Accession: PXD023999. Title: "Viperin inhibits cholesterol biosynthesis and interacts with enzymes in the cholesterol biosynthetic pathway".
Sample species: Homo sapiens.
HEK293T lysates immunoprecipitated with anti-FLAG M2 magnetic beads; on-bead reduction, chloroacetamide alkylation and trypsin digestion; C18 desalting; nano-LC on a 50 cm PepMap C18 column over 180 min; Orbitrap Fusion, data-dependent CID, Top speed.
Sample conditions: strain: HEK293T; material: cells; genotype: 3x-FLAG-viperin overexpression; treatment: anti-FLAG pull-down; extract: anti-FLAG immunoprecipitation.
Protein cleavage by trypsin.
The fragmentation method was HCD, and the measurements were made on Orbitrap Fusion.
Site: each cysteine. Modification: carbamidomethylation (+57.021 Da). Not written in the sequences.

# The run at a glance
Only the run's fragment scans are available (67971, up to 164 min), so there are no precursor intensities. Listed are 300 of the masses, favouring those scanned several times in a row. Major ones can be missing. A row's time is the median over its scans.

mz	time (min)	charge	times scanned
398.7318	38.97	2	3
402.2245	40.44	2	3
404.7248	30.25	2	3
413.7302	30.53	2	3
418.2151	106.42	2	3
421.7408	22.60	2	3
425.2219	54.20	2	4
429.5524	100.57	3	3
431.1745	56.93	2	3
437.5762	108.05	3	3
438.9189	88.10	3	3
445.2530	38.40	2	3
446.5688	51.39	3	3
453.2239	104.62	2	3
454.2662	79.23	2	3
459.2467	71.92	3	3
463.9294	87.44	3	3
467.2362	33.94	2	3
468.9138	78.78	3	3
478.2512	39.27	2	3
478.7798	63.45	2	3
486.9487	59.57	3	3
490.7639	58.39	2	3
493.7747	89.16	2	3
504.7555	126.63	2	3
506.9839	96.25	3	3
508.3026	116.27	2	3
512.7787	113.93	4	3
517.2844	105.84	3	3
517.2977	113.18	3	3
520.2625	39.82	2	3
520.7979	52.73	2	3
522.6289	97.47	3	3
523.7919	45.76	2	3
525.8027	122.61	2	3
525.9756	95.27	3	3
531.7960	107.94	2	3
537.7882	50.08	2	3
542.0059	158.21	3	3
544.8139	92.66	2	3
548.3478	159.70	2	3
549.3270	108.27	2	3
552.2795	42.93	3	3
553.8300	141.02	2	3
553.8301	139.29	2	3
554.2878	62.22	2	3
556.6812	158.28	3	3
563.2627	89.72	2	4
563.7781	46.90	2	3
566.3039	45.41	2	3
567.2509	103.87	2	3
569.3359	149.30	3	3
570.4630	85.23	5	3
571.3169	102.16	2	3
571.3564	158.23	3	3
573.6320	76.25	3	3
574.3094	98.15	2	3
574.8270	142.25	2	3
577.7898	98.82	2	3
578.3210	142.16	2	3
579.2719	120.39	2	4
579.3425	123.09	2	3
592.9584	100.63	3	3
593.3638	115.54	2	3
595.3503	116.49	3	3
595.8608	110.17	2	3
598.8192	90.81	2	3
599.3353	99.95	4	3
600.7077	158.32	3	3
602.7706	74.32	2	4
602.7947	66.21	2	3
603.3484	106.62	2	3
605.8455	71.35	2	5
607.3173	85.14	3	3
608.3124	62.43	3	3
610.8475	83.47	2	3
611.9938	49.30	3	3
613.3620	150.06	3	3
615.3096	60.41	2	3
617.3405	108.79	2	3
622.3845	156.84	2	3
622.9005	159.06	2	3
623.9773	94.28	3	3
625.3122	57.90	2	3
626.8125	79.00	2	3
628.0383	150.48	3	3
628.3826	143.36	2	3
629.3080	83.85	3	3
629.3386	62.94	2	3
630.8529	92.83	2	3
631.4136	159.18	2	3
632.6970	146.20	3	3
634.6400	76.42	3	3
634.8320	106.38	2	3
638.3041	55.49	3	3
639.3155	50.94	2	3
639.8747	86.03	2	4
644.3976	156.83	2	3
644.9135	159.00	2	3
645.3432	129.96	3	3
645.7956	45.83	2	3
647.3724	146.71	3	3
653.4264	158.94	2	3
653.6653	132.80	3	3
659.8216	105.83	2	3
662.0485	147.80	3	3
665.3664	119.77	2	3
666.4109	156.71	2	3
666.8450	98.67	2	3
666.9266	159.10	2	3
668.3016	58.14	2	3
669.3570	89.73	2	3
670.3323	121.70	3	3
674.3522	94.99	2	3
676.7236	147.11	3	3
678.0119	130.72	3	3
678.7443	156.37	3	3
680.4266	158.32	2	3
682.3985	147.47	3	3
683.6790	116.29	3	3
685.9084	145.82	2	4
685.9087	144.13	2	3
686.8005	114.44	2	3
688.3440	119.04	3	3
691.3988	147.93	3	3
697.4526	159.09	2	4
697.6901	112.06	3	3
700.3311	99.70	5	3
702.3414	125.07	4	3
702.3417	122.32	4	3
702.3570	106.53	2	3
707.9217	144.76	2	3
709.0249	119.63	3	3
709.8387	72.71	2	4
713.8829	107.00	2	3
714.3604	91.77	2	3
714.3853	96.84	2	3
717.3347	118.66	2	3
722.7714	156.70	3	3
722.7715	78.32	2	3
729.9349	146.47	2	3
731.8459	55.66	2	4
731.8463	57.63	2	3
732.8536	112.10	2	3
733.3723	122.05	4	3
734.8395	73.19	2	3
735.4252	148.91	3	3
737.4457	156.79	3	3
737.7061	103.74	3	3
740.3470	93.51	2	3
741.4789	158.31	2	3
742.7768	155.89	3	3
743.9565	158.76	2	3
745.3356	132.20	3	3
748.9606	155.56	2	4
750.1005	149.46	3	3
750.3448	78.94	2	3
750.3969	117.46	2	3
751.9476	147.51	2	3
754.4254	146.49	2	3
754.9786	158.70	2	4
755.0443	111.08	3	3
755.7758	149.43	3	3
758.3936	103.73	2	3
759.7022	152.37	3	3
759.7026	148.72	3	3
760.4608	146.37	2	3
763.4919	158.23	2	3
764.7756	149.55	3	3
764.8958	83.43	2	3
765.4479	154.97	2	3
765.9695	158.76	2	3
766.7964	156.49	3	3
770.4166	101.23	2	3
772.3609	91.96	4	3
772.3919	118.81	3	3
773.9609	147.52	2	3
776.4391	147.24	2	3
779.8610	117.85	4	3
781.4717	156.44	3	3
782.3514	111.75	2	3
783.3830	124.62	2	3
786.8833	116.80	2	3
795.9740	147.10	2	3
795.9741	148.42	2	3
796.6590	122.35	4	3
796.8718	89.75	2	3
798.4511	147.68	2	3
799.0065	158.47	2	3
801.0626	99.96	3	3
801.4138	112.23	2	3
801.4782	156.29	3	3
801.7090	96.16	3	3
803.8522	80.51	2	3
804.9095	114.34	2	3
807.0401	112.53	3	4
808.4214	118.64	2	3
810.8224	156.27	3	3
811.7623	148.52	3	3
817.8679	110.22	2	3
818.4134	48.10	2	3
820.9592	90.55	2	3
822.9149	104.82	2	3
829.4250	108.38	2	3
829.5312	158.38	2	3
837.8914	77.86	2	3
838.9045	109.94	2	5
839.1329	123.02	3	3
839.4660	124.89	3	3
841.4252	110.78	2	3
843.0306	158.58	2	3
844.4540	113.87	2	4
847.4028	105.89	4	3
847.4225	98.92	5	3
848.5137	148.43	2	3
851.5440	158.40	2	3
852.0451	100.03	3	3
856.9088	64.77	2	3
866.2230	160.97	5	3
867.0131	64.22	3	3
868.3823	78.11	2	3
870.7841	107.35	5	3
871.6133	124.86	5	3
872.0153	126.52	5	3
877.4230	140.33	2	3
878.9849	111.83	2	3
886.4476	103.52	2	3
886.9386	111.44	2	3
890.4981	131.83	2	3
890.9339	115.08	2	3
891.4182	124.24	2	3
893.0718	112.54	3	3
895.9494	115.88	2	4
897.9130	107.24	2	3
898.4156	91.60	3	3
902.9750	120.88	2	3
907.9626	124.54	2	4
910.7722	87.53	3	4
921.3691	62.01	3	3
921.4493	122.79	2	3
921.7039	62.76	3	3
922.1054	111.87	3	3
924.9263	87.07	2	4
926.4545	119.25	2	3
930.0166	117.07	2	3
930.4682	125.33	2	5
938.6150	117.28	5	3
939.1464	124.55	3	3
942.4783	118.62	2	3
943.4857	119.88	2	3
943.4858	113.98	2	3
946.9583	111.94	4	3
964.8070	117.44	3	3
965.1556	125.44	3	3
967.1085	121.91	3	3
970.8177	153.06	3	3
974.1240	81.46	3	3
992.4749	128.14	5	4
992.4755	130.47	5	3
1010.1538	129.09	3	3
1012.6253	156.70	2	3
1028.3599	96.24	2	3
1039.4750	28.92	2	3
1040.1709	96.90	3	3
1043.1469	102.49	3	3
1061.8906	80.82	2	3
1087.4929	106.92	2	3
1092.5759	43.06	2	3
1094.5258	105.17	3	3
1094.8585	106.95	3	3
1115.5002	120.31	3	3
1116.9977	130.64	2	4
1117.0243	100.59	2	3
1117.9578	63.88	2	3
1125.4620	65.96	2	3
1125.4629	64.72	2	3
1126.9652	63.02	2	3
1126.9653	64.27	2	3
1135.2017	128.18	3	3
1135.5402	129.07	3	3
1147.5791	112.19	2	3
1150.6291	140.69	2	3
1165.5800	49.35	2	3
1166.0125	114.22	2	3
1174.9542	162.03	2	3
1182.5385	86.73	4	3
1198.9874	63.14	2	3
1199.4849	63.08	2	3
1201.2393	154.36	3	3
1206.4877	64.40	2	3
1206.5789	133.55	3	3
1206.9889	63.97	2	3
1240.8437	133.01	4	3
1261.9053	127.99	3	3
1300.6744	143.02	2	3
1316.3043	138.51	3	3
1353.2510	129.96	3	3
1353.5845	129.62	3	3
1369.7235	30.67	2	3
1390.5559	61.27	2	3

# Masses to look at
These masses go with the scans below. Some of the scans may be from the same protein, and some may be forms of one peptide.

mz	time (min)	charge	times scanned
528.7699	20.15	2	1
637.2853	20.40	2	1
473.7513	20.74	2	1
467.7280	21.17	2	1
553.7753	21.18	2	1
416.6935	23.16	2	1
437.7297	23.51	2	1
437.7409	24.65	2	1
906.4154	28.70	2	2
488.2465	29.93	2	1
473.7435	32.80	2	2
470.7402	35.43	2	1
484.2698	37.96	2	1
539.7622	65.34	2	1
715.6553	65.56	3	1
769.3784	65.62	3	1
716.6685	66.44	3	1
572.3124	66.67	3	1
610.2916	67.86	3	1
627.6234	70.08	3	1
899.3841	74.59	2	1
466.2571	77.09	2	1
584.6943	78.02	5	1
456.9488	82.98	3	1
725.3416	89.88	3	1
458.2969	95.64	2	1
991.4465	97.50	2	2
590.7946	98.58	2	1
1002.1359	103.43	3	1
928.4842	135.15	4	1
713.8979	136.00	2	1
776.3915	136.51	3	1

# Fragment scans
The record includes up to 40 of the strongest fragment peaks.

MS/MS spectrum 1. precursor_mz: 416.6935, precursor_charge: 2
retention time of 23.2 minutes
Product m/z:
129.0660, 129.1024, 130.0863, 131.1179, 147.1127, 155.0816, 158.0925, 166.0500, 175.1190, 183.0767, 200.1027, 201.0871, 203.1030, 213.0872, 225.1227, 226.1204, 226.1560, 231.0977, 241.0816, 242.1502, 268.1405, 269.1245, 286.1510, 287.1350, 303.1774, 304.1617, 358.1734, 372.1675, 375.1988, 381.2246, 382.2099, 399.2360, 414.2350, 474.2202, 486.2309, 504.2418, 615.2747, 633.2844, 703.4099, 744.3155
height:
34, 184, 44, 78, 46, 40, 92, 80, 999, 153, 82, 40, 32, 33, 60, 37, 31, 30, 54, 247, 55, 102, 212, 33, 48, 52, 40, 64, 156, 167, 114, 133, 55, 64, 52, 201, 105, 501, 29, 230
Assignment: AQEEAER (prob. 99%)
What each peak is:
158.0925 → y1-17
175.1190 → y1
183.0767 → b2-17
200.1027 → b2
201.0871 → internal-EA
286.1510 → y2-18
287.1350 → y2-17
304.1617 → y2
358.1734 → y3-17
372.1675 → y6-18^2+
375.1988 → y3
486.2309 → y4-18
504.2418 → y4
615.2747 → y5-18
633.2844 → y5
744.3155 → y6-17

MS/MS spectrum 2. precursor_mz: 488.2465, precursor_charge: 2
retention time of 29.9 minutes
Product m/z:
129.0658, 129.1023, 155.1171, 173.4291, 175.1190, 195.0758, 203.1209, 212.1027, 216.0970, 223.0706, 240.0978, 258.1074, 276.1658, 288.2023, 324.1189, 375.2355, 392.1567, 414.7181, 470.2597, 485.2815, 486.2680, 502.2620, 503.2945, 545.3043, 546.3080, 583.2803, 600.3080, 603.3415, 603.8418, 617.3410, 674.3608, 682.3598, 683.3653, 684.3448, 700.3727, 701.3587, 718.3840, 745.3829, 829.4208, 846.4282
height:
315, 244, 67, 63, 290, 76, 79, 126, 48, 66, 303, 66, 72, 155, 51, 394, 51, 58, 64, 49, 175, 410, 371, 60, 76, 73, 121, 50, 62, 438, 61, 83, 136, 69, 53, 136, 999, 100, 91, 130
Assignment: EQTNQSLR (prob. 99%)
What each peak is:
175.1190 → y1
216.0970 → internal-TN
240.0978 → b2-18
258.1074 → b2
288.2023 → y2
375.2355 → y3
414.7181 → y7-18^2+
485.2815 → y4-18
486.2680 → y4-17
503.2945 → y4
600.3080 → y5-17
617.3410 → y5
700.3727 → y6-18
701.3587 → y6-17
718.3840 → y6
829.4208 → y7-17

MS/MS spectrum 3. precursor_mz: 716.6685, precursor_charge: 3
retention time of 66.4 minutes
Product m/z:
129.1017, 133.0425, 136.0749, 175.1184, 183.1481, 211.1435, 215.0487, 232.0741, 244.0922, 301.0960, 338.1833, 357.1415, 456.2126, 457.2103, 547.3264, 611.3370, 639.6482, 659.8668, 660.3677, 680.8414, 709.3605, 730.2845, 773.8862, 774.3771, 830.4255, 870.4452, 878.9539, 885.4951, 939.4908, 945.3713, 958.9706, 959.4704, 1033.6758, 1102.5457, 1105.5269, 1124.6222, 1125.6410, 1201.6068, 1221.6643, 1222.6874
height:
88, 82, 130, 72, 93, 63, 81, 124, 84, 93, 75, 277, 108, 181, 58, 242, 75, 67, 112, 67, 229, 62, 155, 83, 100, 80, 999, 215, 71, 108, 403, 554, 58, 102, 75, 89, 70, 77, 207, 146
Assignment: ACCPLEGVRPSPQQTEYR (prob. 99%)
What each peak is:
133.0425 → immonium C(cam)
136.0749 → immonium Y
175.1184 → y1
183.1481 → internal-PL-28
211.1435 → internal-PL
232.0741 → b2
338.1833 → y2
639.6482 → y16^3+
680.8414 → y11^2+
709.3605 → y12^2+
773.8862 → y13^2+
830.4255 → y14^2+
870.4452 → y15-17^2+
878.9539 → y15^2+
958.9706 → y16^2+
959.4704 → y16^2+ iso1
1105.5269 → y9

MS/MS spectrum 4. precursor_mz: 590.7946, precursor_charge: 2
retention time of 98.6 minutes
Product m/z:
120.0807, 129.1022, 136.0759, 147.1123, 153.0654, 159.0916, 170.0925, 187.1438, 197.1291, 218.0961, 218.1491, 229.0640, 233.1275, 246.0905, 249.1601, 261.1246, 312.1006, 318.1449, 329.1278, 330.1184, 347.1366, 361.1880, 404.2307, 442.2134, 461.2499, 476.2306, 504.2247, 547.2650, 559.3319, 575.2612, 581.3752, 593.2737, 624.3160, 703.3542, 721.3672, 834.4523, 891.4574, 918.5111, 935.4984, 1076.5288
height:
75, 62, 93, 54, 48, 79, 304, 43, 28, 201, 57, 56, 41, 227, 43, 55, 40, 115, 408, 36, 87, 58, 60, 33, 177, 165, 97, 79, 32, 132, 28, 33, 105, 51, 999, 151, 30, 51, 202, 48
Assignment: NMTIPYGWAK (prob. 99%)
What each peak is:
129.1022 → y1-18
136.0759 → immonium Y
147.1123 → y1
159.0916 → immonium W
218.0961 → a2
218.1491 → y2
229.0640 → b2-17
233.1275 → internal-PY-28
246.0905 → b2
261.1246 → internal-PY
318.1449 → internal-PYG
329.1278 → b3-18
330.1184 → b3-17
347.1366 → b3
361.1880 → y6^2+
404.2307 → y3
442.2134 → b4-18
461.2499 → y4
504.2247 → internal-PYGW
575.2612 → internal-PYGWA
624.3160 → y5
721.3672 → y6
834.4523 → y7
935.4984 → y8

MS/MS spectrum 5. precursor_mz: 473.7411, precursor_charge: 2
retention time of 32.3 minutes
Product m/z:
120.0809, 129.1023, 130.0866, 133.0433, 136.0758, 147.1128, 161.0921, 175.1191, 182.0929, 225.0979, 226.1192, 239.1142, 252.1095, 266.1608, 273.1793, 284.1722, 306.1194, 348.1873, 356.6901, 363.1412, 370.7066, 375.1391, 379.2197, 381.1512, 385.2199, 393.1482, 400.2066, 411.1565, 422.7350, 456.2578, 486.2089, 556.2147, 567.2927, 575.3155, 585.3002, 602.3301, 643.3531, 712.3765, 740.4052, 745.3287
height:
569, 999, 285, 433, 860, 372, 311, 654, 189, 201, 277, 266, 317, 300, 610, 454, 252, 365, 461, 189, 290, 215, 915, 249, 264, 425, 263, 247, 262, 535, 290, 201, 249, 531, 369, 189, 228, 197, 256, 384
Assignment: FSHNISNK (prob. 99%)
What each peak is:
120.0809 → immonium F
129.1023 → y1-18
130.0866 → y1-17
147.1128 → y1
348.1873 → y3
356.6901 → y6^2+
400.2066 → y7^2+
486.2089 → b4
575.3155 → y5
712.3765 → y6

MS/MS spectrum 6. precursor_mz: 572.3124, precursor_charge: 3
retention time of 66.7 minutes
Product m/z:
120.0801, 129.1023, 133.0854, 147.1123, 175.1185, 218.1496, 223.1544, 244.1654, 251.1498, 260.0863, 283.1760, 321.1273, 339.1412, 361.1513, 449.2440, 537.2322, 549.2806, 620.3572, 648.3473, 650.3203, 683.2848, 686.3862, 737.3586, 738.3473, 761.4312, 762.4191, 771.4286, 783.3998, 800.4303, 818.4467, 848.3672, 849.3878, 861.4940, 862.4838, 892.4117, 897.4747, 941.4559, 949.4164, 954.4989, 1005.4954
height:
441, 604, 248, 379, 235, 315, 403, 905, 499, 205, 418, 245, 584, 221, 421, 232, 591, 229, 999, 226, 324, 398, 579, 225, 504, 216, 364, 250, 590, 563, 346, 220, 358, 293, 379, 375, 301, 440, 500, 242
Assignment: SNHPIVLGPNNTNLPK (prob. 99%)
What each peak is:
129.1023 → y1-18
147.1123 → y1
244.1654 → y2
321.1273 → b3-18
339.1412 → b3
449.2440 → y8^2+
549.2806 → b5
648.3473 → b6
686.3862 → y6
761.4312 → b7
783.3998 → y7-17
800.4303 → y7
818.4467 → b8
897.4747 → y8
954.4989 → y9

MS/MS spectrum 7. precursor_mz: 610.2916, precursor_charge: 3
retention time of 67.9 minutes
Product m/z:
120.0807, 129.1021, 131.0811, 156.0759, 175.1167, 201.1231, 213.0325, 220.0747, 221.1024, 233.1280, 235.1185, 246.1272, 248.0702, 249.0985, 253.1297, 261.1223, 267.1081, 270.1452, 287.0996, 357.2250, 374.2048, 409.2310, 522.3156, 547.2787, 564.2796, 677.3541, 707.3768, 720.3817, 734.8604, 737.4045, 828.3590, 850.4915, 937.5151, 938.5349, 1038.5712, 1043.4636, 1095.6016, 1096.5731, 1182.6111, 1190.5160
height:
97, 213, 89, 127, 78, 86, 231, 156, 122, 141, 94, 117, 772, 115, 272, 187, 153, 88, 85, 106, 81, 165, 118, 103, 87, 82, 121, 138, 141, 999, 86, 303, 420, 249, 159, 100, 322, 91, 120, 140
Assignment: SCIDGNSGTSIQSLRPH (prob. 99%)
What each peak is:
156.0759 → y1
201.1231 → internal-SI
220.0747 → a2
235.1185 → y2-18
248.0702 → b2
253.1297 → y2
287.0996 → internal-DGN
357.2250 → internal-SLR
409.2310 → y3
522.3156 → y4
677.3541 → y13^2+
720.3817 → y6-17
734.8604 → y14^2+
737.4045 → y6
850.4915 → y7
937.5151 → y8
1038.5712 → y9
1095.6016 → y10
1182.6111 → y11

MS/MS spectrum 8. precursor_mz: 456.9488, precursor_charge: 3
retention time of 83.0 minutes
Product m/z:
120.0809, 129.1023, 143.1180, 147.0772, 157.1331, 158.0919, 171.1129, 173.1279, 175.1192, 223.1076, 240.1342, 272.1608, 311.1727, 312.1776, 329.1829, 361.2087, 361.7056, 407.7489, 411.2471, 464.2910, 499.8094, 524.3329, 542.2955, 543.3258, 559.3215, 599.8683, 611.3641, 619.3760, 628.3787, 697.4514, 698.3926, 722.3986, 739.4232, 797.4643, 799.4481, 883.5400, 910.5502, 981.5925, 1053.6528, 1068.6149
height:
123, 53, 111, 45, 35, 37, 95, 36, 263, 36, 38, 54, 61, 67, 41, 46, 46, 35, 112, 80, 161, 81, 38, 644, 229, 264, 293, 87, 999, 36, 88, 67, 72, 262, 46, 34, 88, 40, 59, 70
Assignment: LGLSAIVRPSSIR (prob. 99%)
What each peak is:
143.1180 → a2
158.0919 → y1-17
171.1129 → b2
175.1192 → y1
272.1608 → internal-LSA
329.1829 → internal-GLSA
407.7489 → y7^2+
464.2910 → y8^2+
499.8094 → y9^2+
542.2955 → y5-17
543.3258 → y10^2+
559.3215 → y5
599.8683 → y11^2+
619.3760 → y12-18^2+
628.3787 → y12^2+
698.3926 → y6-17
797.4643 → y7-17
910.5502 → y8-17
981.5925 → y9-17
1068.6149 → y10-17

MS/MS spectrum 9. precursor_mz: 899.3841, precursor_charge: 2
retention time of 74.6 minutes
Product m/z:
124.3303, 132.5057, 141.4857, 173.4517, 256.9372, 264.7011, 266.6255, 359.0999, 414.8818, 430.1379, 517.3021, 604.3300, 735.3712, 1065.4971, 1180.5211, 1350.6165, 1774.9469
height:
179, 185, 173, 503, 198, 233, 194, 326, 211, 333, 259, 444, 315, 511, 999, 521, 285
Assignment: ECSAGLDSNEMSLQEK (prob. 90%)
What each peak is:
359.0999 → b3-18
430.1379 → b4-18
517.3021 → y4
604.3300 → y5
735.3712 → y6
1065.4971 → y9
1180.5211 → y10
1350.6165 → y12

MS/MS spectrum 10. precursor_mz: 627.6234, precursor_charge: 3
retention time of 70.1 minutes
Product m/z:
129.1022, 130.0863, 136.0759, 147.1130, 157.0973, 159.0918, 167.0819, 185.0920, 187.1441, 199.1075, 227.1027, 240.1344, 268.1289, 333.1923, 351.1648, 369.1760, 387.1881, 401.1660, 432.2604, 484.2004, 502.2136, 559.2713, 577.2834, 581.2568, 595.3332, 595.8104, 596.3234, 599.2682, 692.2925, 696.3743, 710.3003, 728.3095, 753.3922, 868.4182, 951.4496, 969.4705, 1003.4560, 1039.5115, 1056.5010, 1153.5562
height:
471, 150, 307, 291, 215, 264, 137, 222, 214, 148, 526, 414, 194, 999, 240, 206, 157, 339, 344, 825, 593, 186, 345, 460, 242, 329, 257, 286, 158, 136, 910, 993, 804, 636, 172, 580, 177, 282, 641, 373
Assignment: EKEDPEPSTDGTYVWK (prob. 99%)
What each peak is:
129.1022 → y1-18
130.0863 → y1-17
136.0759 → immonium Y
147.1130 → y1
159.0918 → immonium W
185.0920 → b3-18^2+
199.1075 → internal-PE-28
227.1027 → internal-PE
240.1344 → b2-18
333.1923 → y2
369.1760 → b3-18
387.1881 → b3
401.1660 → internal-PSTD
432.2604 → y3
484.2004 → b4-18
502.2136 → b4
577.2834 → y10^2+
581.2568 → b5-18
599.2682 → b5
696.3743 → y5
710.3003 → b6-18
728.3095 → b6
753.3922 → y6
868.4182 → y7
951.4496 → y8-18
969.4705 → y8
1056.5010 → y9
1153.5562 → y10

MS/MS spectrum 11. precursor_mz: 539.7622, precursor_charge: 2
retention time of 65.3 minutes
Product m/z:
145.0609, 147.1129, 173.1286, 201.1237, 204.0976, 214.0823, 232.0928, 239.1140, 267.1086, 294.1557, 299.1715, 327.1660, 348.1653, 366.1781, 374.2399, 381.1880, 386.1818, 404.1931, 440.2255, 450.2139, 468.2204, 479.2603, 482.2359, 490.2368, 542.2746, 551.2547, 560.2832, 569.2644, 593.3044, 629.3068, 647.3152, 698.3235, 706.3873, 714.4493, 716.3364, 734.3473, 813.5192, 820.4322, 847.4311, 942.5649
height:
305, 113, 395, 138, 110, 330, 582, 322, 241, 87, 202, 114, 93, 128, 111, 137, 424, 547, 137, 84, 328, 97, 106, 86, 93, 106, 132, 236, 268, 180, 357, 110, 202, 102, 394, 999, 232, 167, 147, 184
Assignment: GSSISIQWNS (prob. 45%)
What each peak is:
145.0609 → b2
204.0976 → a3
214.0823 → b3-18
232.0928 → b3
327.1660 → b4-18
542.2746 → internal-IQWN
629.3068 → y5-18
647.3152 → y5
716.3364 → y6-18
734.3473 → y6
847.4311 → y7

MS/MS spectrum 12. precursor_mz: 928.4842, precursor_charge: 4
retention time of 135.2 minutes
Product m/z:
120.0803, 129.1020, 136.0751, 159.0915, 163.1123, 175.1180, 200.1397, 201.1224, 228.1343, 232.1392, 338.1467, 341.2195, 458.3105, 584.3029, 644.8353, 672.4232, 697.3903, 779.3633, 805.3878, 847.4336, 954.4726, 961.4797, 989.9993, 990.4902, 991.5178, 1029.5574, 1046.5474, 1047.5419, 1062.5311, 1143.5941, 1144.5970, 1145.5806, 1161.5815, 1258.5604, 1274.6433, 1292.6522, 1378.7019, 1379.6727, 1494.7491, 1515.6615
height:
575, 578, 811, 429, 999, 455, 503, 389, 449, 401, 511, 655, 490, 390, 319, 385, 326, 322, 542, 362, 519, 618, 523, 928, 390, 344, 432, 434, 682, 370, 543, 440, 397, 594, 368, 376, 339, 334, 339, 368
Assignment: EHAPFLVANATHIYGASAGALTATALVTGVCLGEAGAK picked at isotope +1 (prob. 60%)
What each peak is:
120.0803 → immonium F
129.1020 → y1-18
136.0751 → immonium Y
200.1397 → y2-18
201.1224 → y2-17
338.1467 → b3
644.8353 → b12^2+
805.3878 → y8
847.4336 → b8-18
954.4726 → b19^2+
961.4797 → y10
989.9993 → b20^2+
1046.5474 → b21^2+
1062.5311 → y11
1143.5941 → y12-18
1144.5970 → y12-18 iso1
1161.5815 → y12

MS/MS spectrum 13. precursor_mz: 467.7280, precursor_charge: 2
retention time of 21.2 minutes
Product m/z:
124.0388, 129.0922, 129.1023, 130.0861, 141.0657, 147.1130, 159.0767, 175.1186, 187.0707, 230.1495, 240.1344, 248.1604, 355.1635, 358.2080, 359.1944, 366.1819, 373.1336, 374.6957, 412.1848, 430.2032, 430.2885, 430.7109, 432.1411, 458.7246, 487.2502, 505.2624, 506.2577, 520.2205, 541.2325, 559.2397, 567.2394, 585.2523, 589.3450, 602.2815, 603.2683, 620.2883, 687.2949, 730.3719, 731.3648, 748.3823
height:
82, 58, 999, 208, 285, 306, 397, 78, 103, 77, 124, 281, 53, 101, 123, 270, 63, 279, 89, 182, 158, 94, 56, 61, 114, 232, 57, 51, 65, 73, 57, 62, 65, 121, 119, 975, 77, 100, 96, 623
Assignment: GEKDEQTK (prob. 99%)
What each peak is:
129.1023 → y1-18
130.0861 → y1-17
147.1130 → y1
159.0767 → a2
187.0707 → b2
230.1495 → y2-18
248.1604 → y2
358.2080 → y3-18
359.1944 → y3-17
366.1819 → y6-17^2+
373.1336 → internal-DEQ
374.6957 → y6^2+
412.1848 → b4-18
458.7246 → parent-18^2+
487.2502 → y4-18
505.2624 → y4
559.2397 → b5
602.2815 → y5-18
603.2683 → y5-17
620.2883 → y5
687.2949 → b6
730.3719 → y6-18
731.3648 → y6-17
748.3823 → y6

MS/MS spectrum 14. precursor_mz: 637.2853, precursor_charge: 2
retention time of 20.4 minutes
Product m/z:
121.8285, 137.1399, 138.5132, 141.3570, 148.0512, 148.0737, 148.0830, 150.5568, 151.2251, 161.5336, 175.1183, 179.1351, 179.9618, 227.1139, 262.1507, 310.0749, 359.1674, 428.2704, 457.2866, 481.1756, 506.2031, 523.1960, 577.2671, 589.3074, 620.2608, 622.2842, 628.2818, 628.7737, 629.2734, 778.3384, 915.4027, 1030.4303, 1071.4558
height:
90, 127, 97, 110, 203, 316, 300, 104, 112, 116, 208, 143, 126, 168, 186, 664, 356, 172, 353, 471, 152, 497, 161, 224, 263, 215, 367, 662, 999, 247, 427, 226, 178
Assignment: SRDHNSSNNSR (prob. 99%)
What each peak is:
175.1183 → y1
227.1139 → b2-17
262.1507 → y2
359.1674 → b3
577.2671 → y5
628.2818 → parent-18^2+
628.7737 → parent-17^2+
629.2734 → parent-17^2+ iso1
778.3384 → y7
915.4027 → y8
1030.4303 → y9

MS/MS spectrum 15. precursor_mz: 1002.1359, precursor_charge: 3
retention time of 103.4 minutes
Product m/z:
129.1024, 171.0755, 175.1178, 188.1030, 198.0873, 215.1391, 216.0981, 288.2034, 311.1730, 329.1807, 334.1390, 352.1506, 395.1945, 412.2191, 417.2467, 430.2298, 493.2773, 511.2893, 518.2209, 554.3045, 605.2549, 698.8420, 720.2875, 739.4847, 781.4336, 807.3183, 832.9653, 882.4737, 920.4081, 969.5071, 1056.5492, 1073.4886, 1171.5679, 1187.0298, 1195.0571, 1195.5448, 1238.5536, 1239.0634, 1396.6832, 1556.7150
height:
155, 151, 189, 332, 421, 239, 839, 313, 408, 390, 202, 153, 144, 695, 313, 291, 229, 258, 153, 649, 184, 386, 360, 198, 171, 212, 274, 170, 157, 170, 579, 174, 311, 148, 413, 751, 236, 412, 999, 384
Assignment: NTITVSPFSGESDICPQDSSTNIHELR (prob. 99%)
What each peak is:
175.1178 → y1
188.1030 → a2
198.0873 → b2-18
215.1391 → internal-TI
216.0981 → b2
288.2034 → y2
311.1730 → b3-18
329.1807 → b3
412.2191 → b4-18
417.2467 → y3
430.2298 → b4
493.2773 → internal-IHEL
511.2893 → b5-18
518.2209 → internal-PFSGE
554.3045 → y4
605.2549 → internal-PFSGES
698.8420 → y12^2+
781.4336 → y6
882.4737 → y7
969.5071 → y8
1056.5492 → y9
1171.5679 → y10
1195.0571 → y21^2+
1238.5536 → y22^2+
1239.0634 → y22^2+ iso1
1396.6832 → y12
1556.7150 → y13

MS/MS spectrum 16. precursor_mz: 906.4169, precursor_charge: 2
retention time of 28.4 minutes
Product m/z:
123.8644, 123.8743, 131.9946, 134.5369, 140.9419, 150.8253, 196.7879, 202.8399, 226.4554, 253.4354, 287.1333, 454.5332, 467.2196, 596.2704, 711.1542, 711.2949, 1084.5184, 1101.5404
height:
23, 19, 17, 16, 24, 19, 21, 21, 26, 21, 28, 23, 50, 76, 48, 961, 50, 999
Assignment: unassigned

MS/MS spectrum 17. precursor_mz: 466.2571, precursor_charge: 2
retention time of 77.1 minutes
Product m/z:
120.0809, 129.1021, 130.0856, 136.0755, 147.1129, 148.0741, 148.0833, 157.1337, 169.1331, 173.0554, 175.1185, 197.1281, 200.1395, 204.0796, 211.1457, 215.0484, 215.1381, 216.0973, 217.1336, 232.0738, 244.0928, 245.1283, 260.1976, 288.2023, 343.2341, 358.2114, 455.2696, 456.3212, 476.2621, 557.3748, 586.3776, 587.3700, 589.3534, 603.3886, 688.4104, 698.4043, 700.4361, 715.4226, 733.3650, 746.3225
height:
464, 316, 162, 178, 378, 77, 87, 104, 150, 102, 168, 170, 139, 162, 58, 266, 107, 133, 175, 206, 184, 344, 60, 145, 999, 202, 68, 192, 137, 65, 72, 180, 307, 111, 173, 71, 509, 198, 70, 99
Assignment: ACPFLPVK (prob. 99%)
What each peak is:
120.0809 → immonium F
129.1021 → y1-18
130.0856 → y1-17
147.1129 → y1
169.1331 → internal-PV-28
197.1281 → internal-PV
204.0796 → a2
211.1457 → internal-LP
217.1336 → internal-PF-28
232.0738 → b2
245.1283 → internal-PF
343.2341 → y3
358.2114 → internal-PFL
456.3212 → y4
603.3886 → y5
700.4361 → y6

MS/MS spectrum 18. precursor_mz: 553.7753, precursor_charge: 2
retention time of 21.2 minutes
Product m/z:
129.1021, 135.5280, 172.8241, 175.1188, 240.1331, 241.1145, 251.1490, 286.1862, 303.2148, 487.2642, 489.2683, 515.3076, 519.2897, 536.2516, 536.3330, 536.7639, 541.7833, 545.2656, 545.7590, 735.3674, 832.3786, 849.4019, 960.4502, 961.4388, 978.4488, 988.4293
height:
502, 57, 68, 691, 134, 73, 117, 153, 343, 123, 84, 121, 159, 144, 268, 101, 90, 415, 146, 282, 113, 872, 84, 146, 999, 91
Assignment: KENSESEKR (prob. 99%)
What each peak is:
175.1188 → y1
240.1331 → b2-18
286.1862 → y2-17
303.2148 → y2
519.2897 → y4
545.2656 → parent-17^2+
735.3674 → y6
832.3786 → y7-17
849.4019 → y7
960.4502 → y8-18
978.4488 → y8

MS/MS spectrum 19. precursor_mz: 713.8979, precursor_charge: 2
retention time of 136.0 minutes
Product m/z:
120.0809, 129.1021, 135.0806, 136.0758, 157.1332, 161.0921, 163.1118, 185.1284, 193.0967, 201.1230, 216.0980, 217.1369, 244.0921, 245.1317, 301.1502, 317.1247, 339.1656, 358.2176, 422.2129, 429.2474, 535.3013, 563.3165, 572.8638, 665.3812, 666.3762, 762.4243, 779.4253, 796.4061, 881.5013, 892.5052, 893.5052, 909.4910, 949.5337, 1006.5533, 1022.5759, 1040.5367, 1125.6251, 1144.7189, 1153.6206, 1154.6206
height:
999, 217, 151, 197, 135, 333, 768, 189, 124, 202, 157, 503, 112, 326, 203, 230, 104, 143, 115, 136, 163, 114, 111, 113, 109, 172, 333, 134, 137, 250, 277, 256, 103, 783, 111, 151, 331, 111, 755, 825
Assignment: MILLGHNLGGFLAA (prob. 99%)
What each peak is:
120.0809 → immonium F
157.1332 → internal-LA-28
161.0921 → y2
185.1284 → internal-LA
217.1369 → a2
245.1317 → b2
358.2176 → b3
422.2129 → internal-LGHN
535.3013 → y11^2+
665.3812 → b6
762.4243 → y8
779.4253 → b7
892.5052 → b8
893.5052 → b8 iso1
949.5337 → b9
1006.5533 → b10
1125.6251 → a11
1153.6206 → b11
1154.6206 → b11 iso1

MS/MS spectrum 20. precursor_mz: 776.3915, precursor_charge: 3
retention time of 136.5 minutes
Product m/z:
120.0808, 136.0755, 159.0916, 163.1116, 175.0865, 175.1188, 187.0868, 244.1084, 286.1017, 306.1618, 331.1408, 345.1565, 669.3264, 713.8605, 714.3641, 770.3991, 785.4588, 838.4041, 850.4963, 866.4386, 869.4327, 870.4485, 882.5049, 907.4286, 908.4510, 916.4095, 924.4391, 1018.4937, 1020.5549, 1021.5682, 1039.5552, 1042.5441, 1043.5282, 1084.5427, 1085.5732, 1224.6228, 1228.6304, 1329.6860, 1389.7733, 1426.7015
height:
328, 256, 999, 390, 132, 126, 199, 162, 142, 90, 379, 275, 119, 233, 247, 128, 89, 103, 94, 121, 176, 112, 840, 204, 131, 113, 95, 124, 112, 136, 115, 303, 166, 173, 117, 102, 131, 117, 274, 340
Assignment: SGWLTGWLPTWCPTSISHLK (prob. 90%)
What each peak is:
159.0916 → immonium W
244.1084 → internal-GW
331.1408 → b3
345.1565 → internal-TGW
713.8605 → y12^2+
714.3641 → y12^2+ iso1
770.3991 → y13^2+
785.4588 → y7
882.5049 → y8
1042.5441 → y9
1228.6304 → y10
1329.6860 → y11
1426.7015 → y12

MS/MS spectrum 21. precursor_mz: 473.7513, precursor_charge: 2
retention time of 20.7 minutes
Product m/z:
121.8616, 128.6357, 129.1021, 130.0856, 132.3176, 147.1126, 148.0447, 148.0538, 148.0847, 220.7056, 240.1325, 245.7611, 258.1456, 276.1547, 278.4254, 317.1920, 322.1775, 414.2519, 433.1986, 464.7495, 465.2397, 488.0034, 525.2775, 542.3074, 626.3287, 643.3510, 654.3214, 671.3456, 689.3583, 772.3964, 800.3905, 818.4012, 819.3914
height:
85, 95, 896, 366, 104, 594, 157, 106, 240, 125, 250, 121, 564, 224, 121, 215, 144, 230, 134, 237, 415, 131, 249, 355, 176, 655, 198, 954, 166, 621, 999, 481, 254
Assignment: RKEQEEK (prob. 60%)
What each peak is:
129.1021 → y1-18
130.0856 → y1-17
147.1126 → y1
258.1456 → y2-18
276.1547 → y2
414.2519 → b3
464.7495 → parent-18^2+
465.2397 → parent-17^2+
525.2775 → b4-17
542.3074 → b4
643.3510 → a5
654.3214 → b5-17
671.3456 → b5
772.3964 → a6
800.3905 → b6

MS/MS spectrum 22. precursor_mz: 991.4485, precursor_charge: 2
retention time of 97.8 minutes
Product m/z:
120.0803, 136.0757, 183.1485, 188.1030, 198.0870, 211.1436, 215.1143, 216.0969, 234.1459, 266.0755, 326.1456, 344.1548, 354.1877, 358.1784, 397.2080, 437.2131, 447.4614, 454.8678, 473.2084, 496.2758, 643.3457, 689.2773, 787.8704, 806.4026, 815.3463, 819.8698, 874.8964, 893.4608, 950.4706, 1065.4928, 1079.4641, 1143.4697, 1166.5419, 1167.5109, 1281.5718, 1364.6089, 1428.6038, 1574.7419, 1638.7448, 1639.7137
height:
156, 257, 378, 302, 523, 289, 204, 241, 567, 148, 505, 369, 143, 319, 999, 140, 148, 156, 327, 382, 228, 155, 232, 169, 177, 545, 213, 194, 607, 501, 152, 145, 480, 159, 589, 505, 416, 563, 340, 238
Assignment: no peptide assigned

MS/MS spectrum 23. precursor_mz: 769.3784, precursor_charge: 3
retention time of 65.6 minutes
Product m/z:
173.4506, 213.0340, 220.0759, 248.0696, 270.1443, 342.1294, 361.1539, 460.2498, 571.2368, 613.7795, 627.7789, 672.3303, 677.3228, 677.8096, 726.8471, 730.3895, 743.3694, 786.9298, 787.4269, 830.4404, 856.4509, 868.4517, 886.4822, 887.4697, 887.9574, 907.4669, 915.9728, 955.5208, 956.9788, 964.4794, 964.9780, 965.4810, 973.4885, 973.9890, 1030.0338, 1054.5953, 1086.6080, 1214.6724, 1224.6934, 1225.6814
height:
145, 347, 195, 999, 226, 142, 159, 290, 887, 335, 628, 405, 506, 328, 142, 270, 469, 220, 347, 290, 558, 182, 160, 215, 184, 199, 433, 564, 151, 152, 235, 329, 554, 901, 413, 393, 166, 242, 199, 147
Compared with scan 7, this peptide measures about 477.26 Da heavier. Recurring here: that scan's b2. Shifted by that mass, divided by the ion's charge: that scan's y2 to 730.3895 (y6 here), y3 to 886.4822 (y7 here), y6 to 1214.6724 (y10 here), y13^2+ to 915.9728 (y17^2+ here), y14^2+ to 973.4885 (y18^2+ here).
Assignment: SCIDGNSGTSIQSLRPHSYVK (prob. 99%)
What each peak is:
220.0759 → a2
248.0696 → b2
361.1539 → b3
730.3895 → y6
786.9298 → y14^2+
787.4269 → y14^2+ iso1
830.4404 → y15^2+
886.4822 → y7
887.4697 → y16^2+
907.4669 → y17-17^2+
915.9728 → y17^2+
964.4794 → y18-18^2+
964.9780 → y18-17^2+
965.4810 → y18-17^2+ iso1
973.4885 → y18^2+
973.9890 → y18^2+ iso1
1030.0338 → y19^2+
1086.6080 → y9
1214.6724 → y10

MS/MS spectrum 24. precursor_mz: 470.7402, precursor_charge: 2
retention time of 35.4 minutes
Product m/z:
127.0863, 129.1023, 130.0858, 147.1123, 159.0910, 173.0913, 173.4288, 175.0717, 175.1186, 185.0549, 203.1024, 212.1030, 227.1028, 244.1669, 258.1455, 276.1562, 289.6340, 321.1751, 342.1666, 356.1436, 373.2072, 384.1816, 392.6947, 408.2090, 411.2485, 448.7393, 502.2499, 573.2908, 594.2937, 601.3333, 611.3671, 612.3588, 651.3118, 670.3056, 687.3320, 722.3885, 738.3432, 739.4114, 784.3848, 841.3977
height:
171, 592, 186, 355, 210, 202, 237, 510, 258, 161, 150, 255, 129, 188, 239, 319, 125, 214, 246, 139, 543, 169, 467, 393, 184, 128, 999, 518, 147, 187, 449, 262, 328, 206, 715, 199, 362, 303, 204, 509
Assignment: VGPNAPEEK (prob. 99%)
What each peak is:
129.1023 → a2
130.0858 → y1-17
147.1123 → y1
212.1030 → internal-PN
227.1028 → internal-PE
258.1455 → y2-18
276.1562 → y2
356.1436 → internal-PEE
384.1816 → y7-17^2+
392.6947 → y7^2+
502.2499 → y4
573.2908 → y5
670.3056 → y6-17
687.3320 → y6
784.3848 → y7
841.3977 → y8

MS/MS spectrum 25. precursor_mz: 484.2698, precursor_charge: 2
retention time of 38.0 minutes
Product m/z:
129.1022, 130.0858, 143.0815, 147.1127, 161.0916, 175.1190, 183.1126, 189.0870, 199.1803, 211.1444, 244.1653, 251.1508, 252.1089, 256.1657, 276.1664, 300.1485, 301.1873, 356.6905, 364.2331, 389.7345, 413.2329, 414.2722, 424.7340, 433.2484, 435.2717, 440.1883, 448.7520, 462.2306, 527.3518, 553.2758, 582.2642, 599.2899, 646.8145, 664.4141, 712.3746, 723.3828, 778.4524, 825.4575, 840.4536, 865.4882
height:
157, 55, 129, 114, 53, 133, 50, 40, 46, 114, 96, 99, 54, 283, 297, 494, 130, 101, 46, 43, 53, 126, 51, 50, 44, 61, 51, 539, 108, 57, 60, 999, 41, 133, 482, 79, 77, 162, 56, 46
Assignment: AALLHGETR (prob. 99%)
What each peak is:
143.0815 → b2
175.1190 → y1
251.1508 → internal-LH
256.1657 → b3
276.1664 → y2
300.1485 → y5^2+
356.6905 → y6^2+
364.2331 → internal-LLH
413.2329 → y7^2+
435.2717 → internal-ALLH
448.7520 → y8^2+
462.2306 → y4
582.2642 → y5-17
599.2899 → y5
712.3746 → y6
825.4575 → y7

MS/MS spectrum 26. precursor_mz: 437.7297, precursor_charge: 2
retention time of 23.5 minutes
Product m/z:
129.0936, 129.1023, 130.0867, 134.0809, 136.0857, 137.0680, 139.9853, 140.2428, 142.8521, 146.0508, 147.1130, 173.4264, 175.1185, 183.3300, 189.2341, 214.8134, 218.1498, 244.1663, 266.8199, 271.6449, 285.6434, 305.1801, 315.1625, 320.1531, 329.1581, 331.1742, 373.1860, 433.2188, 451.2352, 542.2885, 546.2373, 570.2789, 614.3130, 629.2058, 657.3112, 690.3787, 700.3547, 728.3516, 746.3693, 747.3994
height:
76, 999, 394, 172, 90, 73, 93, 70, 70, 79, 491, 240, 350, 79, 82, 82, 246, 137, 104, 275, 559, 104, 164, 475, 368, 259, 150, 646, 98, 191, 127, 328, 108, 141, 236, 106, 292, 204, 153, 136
Assignment: RFEHSAK (prob. 90%)
What each peak is:
129.1023 → y1-18
130.0867 → y1-17
147.1130 → y1
218.1498 → y2
285.6434 → b4^2+
305.1801 → y3
320.1531 → b5-18^2+
329.1581 → b5^2+
433.2188 → b3
570.2789 → b4
657.3112 → b5
700.3547 → a6
728.3516 → b6

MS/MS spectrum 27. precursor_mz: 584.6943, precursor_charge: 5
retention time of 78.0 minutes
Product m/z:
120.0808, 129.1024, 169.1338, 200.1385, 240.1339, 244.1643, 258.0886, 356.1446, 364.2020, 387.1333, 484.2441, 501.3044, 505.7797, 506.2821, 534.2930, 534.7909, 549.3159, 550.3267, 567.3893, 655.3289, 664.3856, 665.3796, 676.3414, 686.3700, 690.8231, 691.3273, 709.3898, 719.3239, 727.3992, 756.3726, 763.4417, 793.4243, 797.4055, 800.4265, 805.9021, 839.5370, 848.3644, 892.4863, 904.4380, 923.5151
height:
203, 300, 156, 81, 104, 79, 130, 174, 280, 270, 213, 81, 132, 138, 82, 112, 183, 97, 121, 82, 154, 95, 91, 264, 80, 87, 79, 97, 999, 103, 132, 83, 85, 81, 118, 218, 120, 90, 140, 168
Assignment: AKDTSSEEVNLSHIVPCEPVPEEKPK (prob. 90%)
What each peak is:
129.1024 → y1-18
200.1385 → b2
244.1643 → y2
258.0886 → internal-PC
356.1446 → internal-PEE
364.2020 → y6^2+
387.1333 → internal-PCE
484.2441 → internal-PEEK
501.3044 → y4
655.3289 → y11^2+
690.8231 → b13-18^2+
691.3273 → b13-17^2+
709.3898 → y6-18
719.3239 → b7
727.3992 → y6
756.3726 → b14^2+
797.4055 → b15-17^2+
805.9021 → b15^2+
848.3644 → b8
923.5151 → y8

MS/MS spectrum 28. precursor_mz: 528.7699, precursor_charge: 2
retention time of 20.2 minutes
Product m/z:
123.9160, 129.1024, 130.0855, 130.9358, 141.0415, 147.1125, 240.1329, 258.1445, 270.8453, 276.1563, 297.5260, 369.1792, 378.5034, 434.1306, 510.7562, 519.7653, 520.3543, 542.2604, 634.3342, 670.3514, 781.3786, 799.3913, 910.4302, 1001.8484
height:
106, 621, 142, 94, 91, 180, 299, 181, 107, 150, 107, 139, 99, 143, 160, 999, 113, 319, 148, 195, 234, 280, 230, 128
Assignment: EKEKHEEK (prob. 99%)
What each peak is:
129.1024 → y1-18
130.0855 → y1-17
147.1125 → y1
240.1329 → b2-18
258.1445 → b2
276.1563 → y2
369.1792 → b3-18
519.7653 → parent-18^2+
542.2604 → y4
634.3342 → b5-18
670.3514 → y5
781.3786 → b6
799.3913 → y6
910.4302 → b7

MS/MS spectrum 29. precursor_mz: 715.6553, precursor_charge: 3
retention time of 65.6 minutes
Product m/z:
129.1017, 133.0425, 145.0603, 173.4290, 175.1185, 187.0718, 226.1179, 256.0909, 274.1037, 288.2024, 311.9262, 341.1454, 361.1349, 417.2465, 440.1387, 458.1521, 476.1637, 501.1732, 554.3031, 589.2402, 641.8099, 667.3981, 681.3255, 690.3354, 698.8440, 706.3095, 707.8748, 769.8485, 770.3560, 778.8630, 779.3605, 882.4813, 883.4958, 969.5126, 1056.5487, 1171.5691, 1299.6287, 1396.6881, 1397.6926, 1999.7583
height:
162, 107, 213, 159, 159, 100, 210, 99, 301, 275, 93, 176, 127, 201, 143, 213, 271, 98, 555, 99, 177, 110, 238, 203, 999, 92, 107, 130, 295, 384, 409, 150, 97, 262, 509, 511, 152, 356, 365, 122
Compared with scan 15, the neutral mass is about 859.44 Da lighter. Shared peaks include scan 15's y3, y4, y7, y8, y9, y10, y12 and y12^2+.
Assignment: SGESDICPQDSSTNIHELR (prob. 99%)
What each peak is:
133.0425 → immonium C(cam)
145.0603 → b2
175.1185 → y1
187.0718 → internal-GE
226.1179 → internal-PQ
256.0909 → b3-18
274.1037 → b3
288.2024 → y2
341.1454 → internal-PQD
361.1349 → b4
417.2465 → y3
458.1521 → b5-18
476.1637 → b5
501.1732 → internal-CPQD
554.3031 → y4
589.2402 → b6
641.8099 → y11-17^2+
667.3981 → y5
690.3354 → y12-17^2+
698.8440 → y12^2+
769.8485 → y13-18^2+
770.3560 → y13-17^2+
778.8630 → y13^2+
779.3605 → y13^2+ iso1
882.4813 → y7
969.5126 → y8
1056.5487 → y9
1171.5691 → y10
1299.6287 → y11
1396.6881 → y12
1397.6926 → y12 iso1

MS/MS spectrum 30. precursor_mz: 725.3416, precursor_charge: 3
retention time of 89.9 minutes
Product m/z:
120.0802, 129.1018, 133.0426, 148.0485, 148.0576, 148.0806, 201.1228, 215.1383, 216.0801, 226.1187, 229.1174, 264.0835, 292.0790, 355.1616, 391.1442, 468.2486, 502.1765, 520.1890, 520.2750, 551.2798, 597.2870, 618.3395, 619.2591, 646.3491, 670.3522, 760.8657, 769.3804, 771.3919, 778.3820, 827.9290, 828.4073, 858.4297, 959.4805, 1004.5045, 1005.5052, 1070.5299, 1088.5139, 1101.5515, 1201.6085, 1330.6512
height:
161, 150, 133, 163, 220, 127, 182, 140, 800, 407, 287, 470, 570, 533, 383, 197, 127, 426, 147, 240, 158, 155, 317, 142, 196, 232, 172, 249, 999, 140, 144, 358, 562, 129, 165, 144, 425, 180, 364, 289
Assignment: CMVEVPQELETSTGHSLEK (prob. 99%)
What each peak is:
129.1018 → y1-18
133.0426 → a1
201.1228 → internal-SL
226.1187 → internal-PQ
229.1174 → internal-VE
264.0835 → a2
292.0790 → b2
355.1616 → internal-PQE
391.1442 → b3
468.2486 → internal-PQEL
502.1765 → b4-18
520.1890 → b4
597.2870 → internal-PQELE
619.2591 → b5
670.3522 → y6
769.3804 → y14-18^2+
771.3919 → y7
778.3820 → y14^2+
858.4297 → y8
959.4805 → y9
1088.5139 → y10
1201.6085 → y11
1330.6512 → y12

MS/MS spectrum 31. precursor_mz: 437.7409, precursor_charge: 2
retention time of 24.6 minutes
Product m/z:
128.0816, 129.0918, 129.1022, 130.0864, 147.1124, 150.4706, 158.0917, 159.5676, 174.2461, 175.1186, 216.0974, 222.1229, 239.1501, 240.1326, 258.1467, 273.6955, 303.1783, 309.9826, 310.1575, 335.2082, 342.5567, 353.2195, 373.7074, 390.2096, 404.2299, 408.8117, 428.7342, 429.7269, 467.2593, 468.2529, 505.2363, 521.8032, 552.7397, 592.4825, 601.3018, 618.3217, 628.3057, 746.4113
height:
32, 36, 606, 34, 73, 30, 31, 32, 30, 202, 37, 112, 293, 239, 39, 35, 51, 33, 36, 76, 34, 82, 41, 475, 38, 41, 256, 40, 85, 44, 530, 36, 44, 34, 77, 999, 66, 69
Assignment: QKLDSQR (prob. 99%)
What each peak is:
158.0917 → y1-17
175.1186 → y1
216.0974 → internal-SQ
239.1501 → b2-18
240.1326 → b2-17
303.1783 → y2
353.2195 → b3-17
373.7074 → y6^2+
390.2096 → y3
428.7342 → parent-18^2+
467.2593 → b4-18
505.2363 → y4
601.3018 → y5-17
618.3217 → y5
746.4113 → y6

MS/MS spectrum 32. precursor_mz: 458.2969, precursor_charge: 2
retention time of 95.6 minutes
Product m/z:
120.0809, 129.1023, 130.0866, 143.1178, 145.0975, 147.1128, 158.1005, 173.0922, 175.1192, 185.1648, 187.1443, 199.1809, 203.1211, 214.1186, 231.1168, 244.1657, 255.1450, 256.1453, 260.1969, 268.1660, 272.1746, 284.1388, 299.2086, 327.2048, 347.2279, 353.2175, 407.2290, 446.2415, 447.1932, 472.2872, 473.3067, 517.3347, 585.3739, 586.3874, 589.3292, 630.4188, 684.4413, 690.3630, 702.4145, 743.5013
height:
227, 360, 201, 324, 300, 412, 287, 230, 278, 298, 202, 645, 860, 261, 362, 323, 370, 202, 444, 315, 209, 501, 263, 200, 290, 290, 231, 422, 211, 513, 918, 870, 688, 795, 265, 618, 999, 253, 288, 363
Assignment: ATLIGLSIK (prob. 99%)
What each peak is:
129.1023 → y1-18
130.0866 → y1-17
145.0975 → a2
147.1128 → y1
173.0922 → b2
260.1969 → y2
268.1660 → b3-18
347.2279 → y3
517.3347 → y5
630.4188 → y6
743.5013 → y7

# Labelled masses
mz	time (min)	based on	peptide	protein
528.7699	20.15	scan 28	EKEKHEEK	SNW1
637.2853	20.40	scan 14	SRDHNSSNNSR	PPIG
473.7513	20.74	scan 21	RKEQEEK (uncertain)	-
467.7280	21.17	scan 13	GEKDEQTK	SPART
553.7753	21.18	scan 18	KENSESEKR	PPIG
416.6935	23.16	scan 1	AQEEAER	EZR (or a close relative)
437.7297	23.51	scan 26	RFEHSAK	USP22 (or a close relative)
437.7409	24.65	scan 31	QKLDSQR	EIF3D
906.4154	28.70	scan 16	not assigned	-
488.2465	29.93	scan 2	EQTNQSLR	GPATCH4
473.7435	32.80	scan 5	FSHNISNK	ABHD5
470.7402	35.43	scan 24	VGPNAPEEK	FMR1
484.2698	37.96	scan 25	AALLHGETR	RPP30
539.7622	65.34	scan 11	GSSISIQWNS (only a guess)	MED14, if the peptide is right
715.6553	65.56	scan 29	SGESDICPQDSSTNIHELR	PNPLA2
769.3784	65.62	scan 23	SCIDGNSGTSIQSLRPHSYVK	ABHD5
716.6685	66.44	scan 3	ACCPLEGVRPSPQQTEYR	TRMT2A
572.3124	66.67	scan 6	SNHPIVLGPNNTNLPK	IPO5
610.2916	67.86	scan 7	SCIDGNSGTSIQSLRPH	ABHD5
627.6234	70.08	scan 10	EKEDPEPSTDGTYVWK	PCYOX1
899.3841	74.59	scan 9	ECSAGLDSNEMSLQEK	HEATR3
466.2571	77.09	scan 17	ACPFLPVK	VPS13A
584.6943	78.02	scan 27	AKDTSSEEVNLSHIVPCEPVPEEKPK	SPART
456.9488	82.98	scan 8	LGLSAIVRPSSIR	TAMM41
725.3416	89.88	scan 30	CMVEVPQELETSTGHSLEK	LRRFIP1
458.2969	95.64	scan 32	ATLIGLSIK	CIAO2B
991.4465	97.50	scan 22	not assigned	-
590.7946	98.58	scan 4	NMTIPYGWAK	ABHD5
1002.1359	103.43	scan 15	NTITVSPFSGESDICPQDSSTNIHELR	PNPLA2
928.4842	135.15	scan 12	EHAPFLVANATHIYGASAGALTATALVTGVCLGEAGAK picked at isotope +1 (uncertain)	PNPLA2, if the peptide is right
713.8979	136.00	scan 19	MILLGHNLGGFLAA	ABHD5
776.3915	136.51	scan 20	SGWLTGWLPTWCPTSISHLK	ABHD5

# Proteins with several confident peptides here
- Scans 4, 5, 7, 19, 20 and 23: 6 peptides of 1-acylglycerol-3-phosphate O-acyltransferase ABHD5 (ABHD5, Q8WTS1). These scans cover residues 17-36, 68-75, 147-160, 265-274 and 298-318 of its 349 residues.
- Scans 13 and 27: 2 peptides of Spartin (SPART, Q8N0X7). These scans cover residues 389-414 and 649-656 of its 666 residues.
- Scans 14 and 18: 2 peptides of Peptidyl-prolyl cis-trans isomerase G (PPIG, Q13427). These scans cover residues 655-663 and 668-678 of its 754 residues.
- Scans 15 and 29: 2 peptides of Patatin-like phospholipase domain-containing protein 2 (PNPLA2, Q96AD5). These scans cover residues 180-206 of its 504 residues. Scan 12 may belong here too.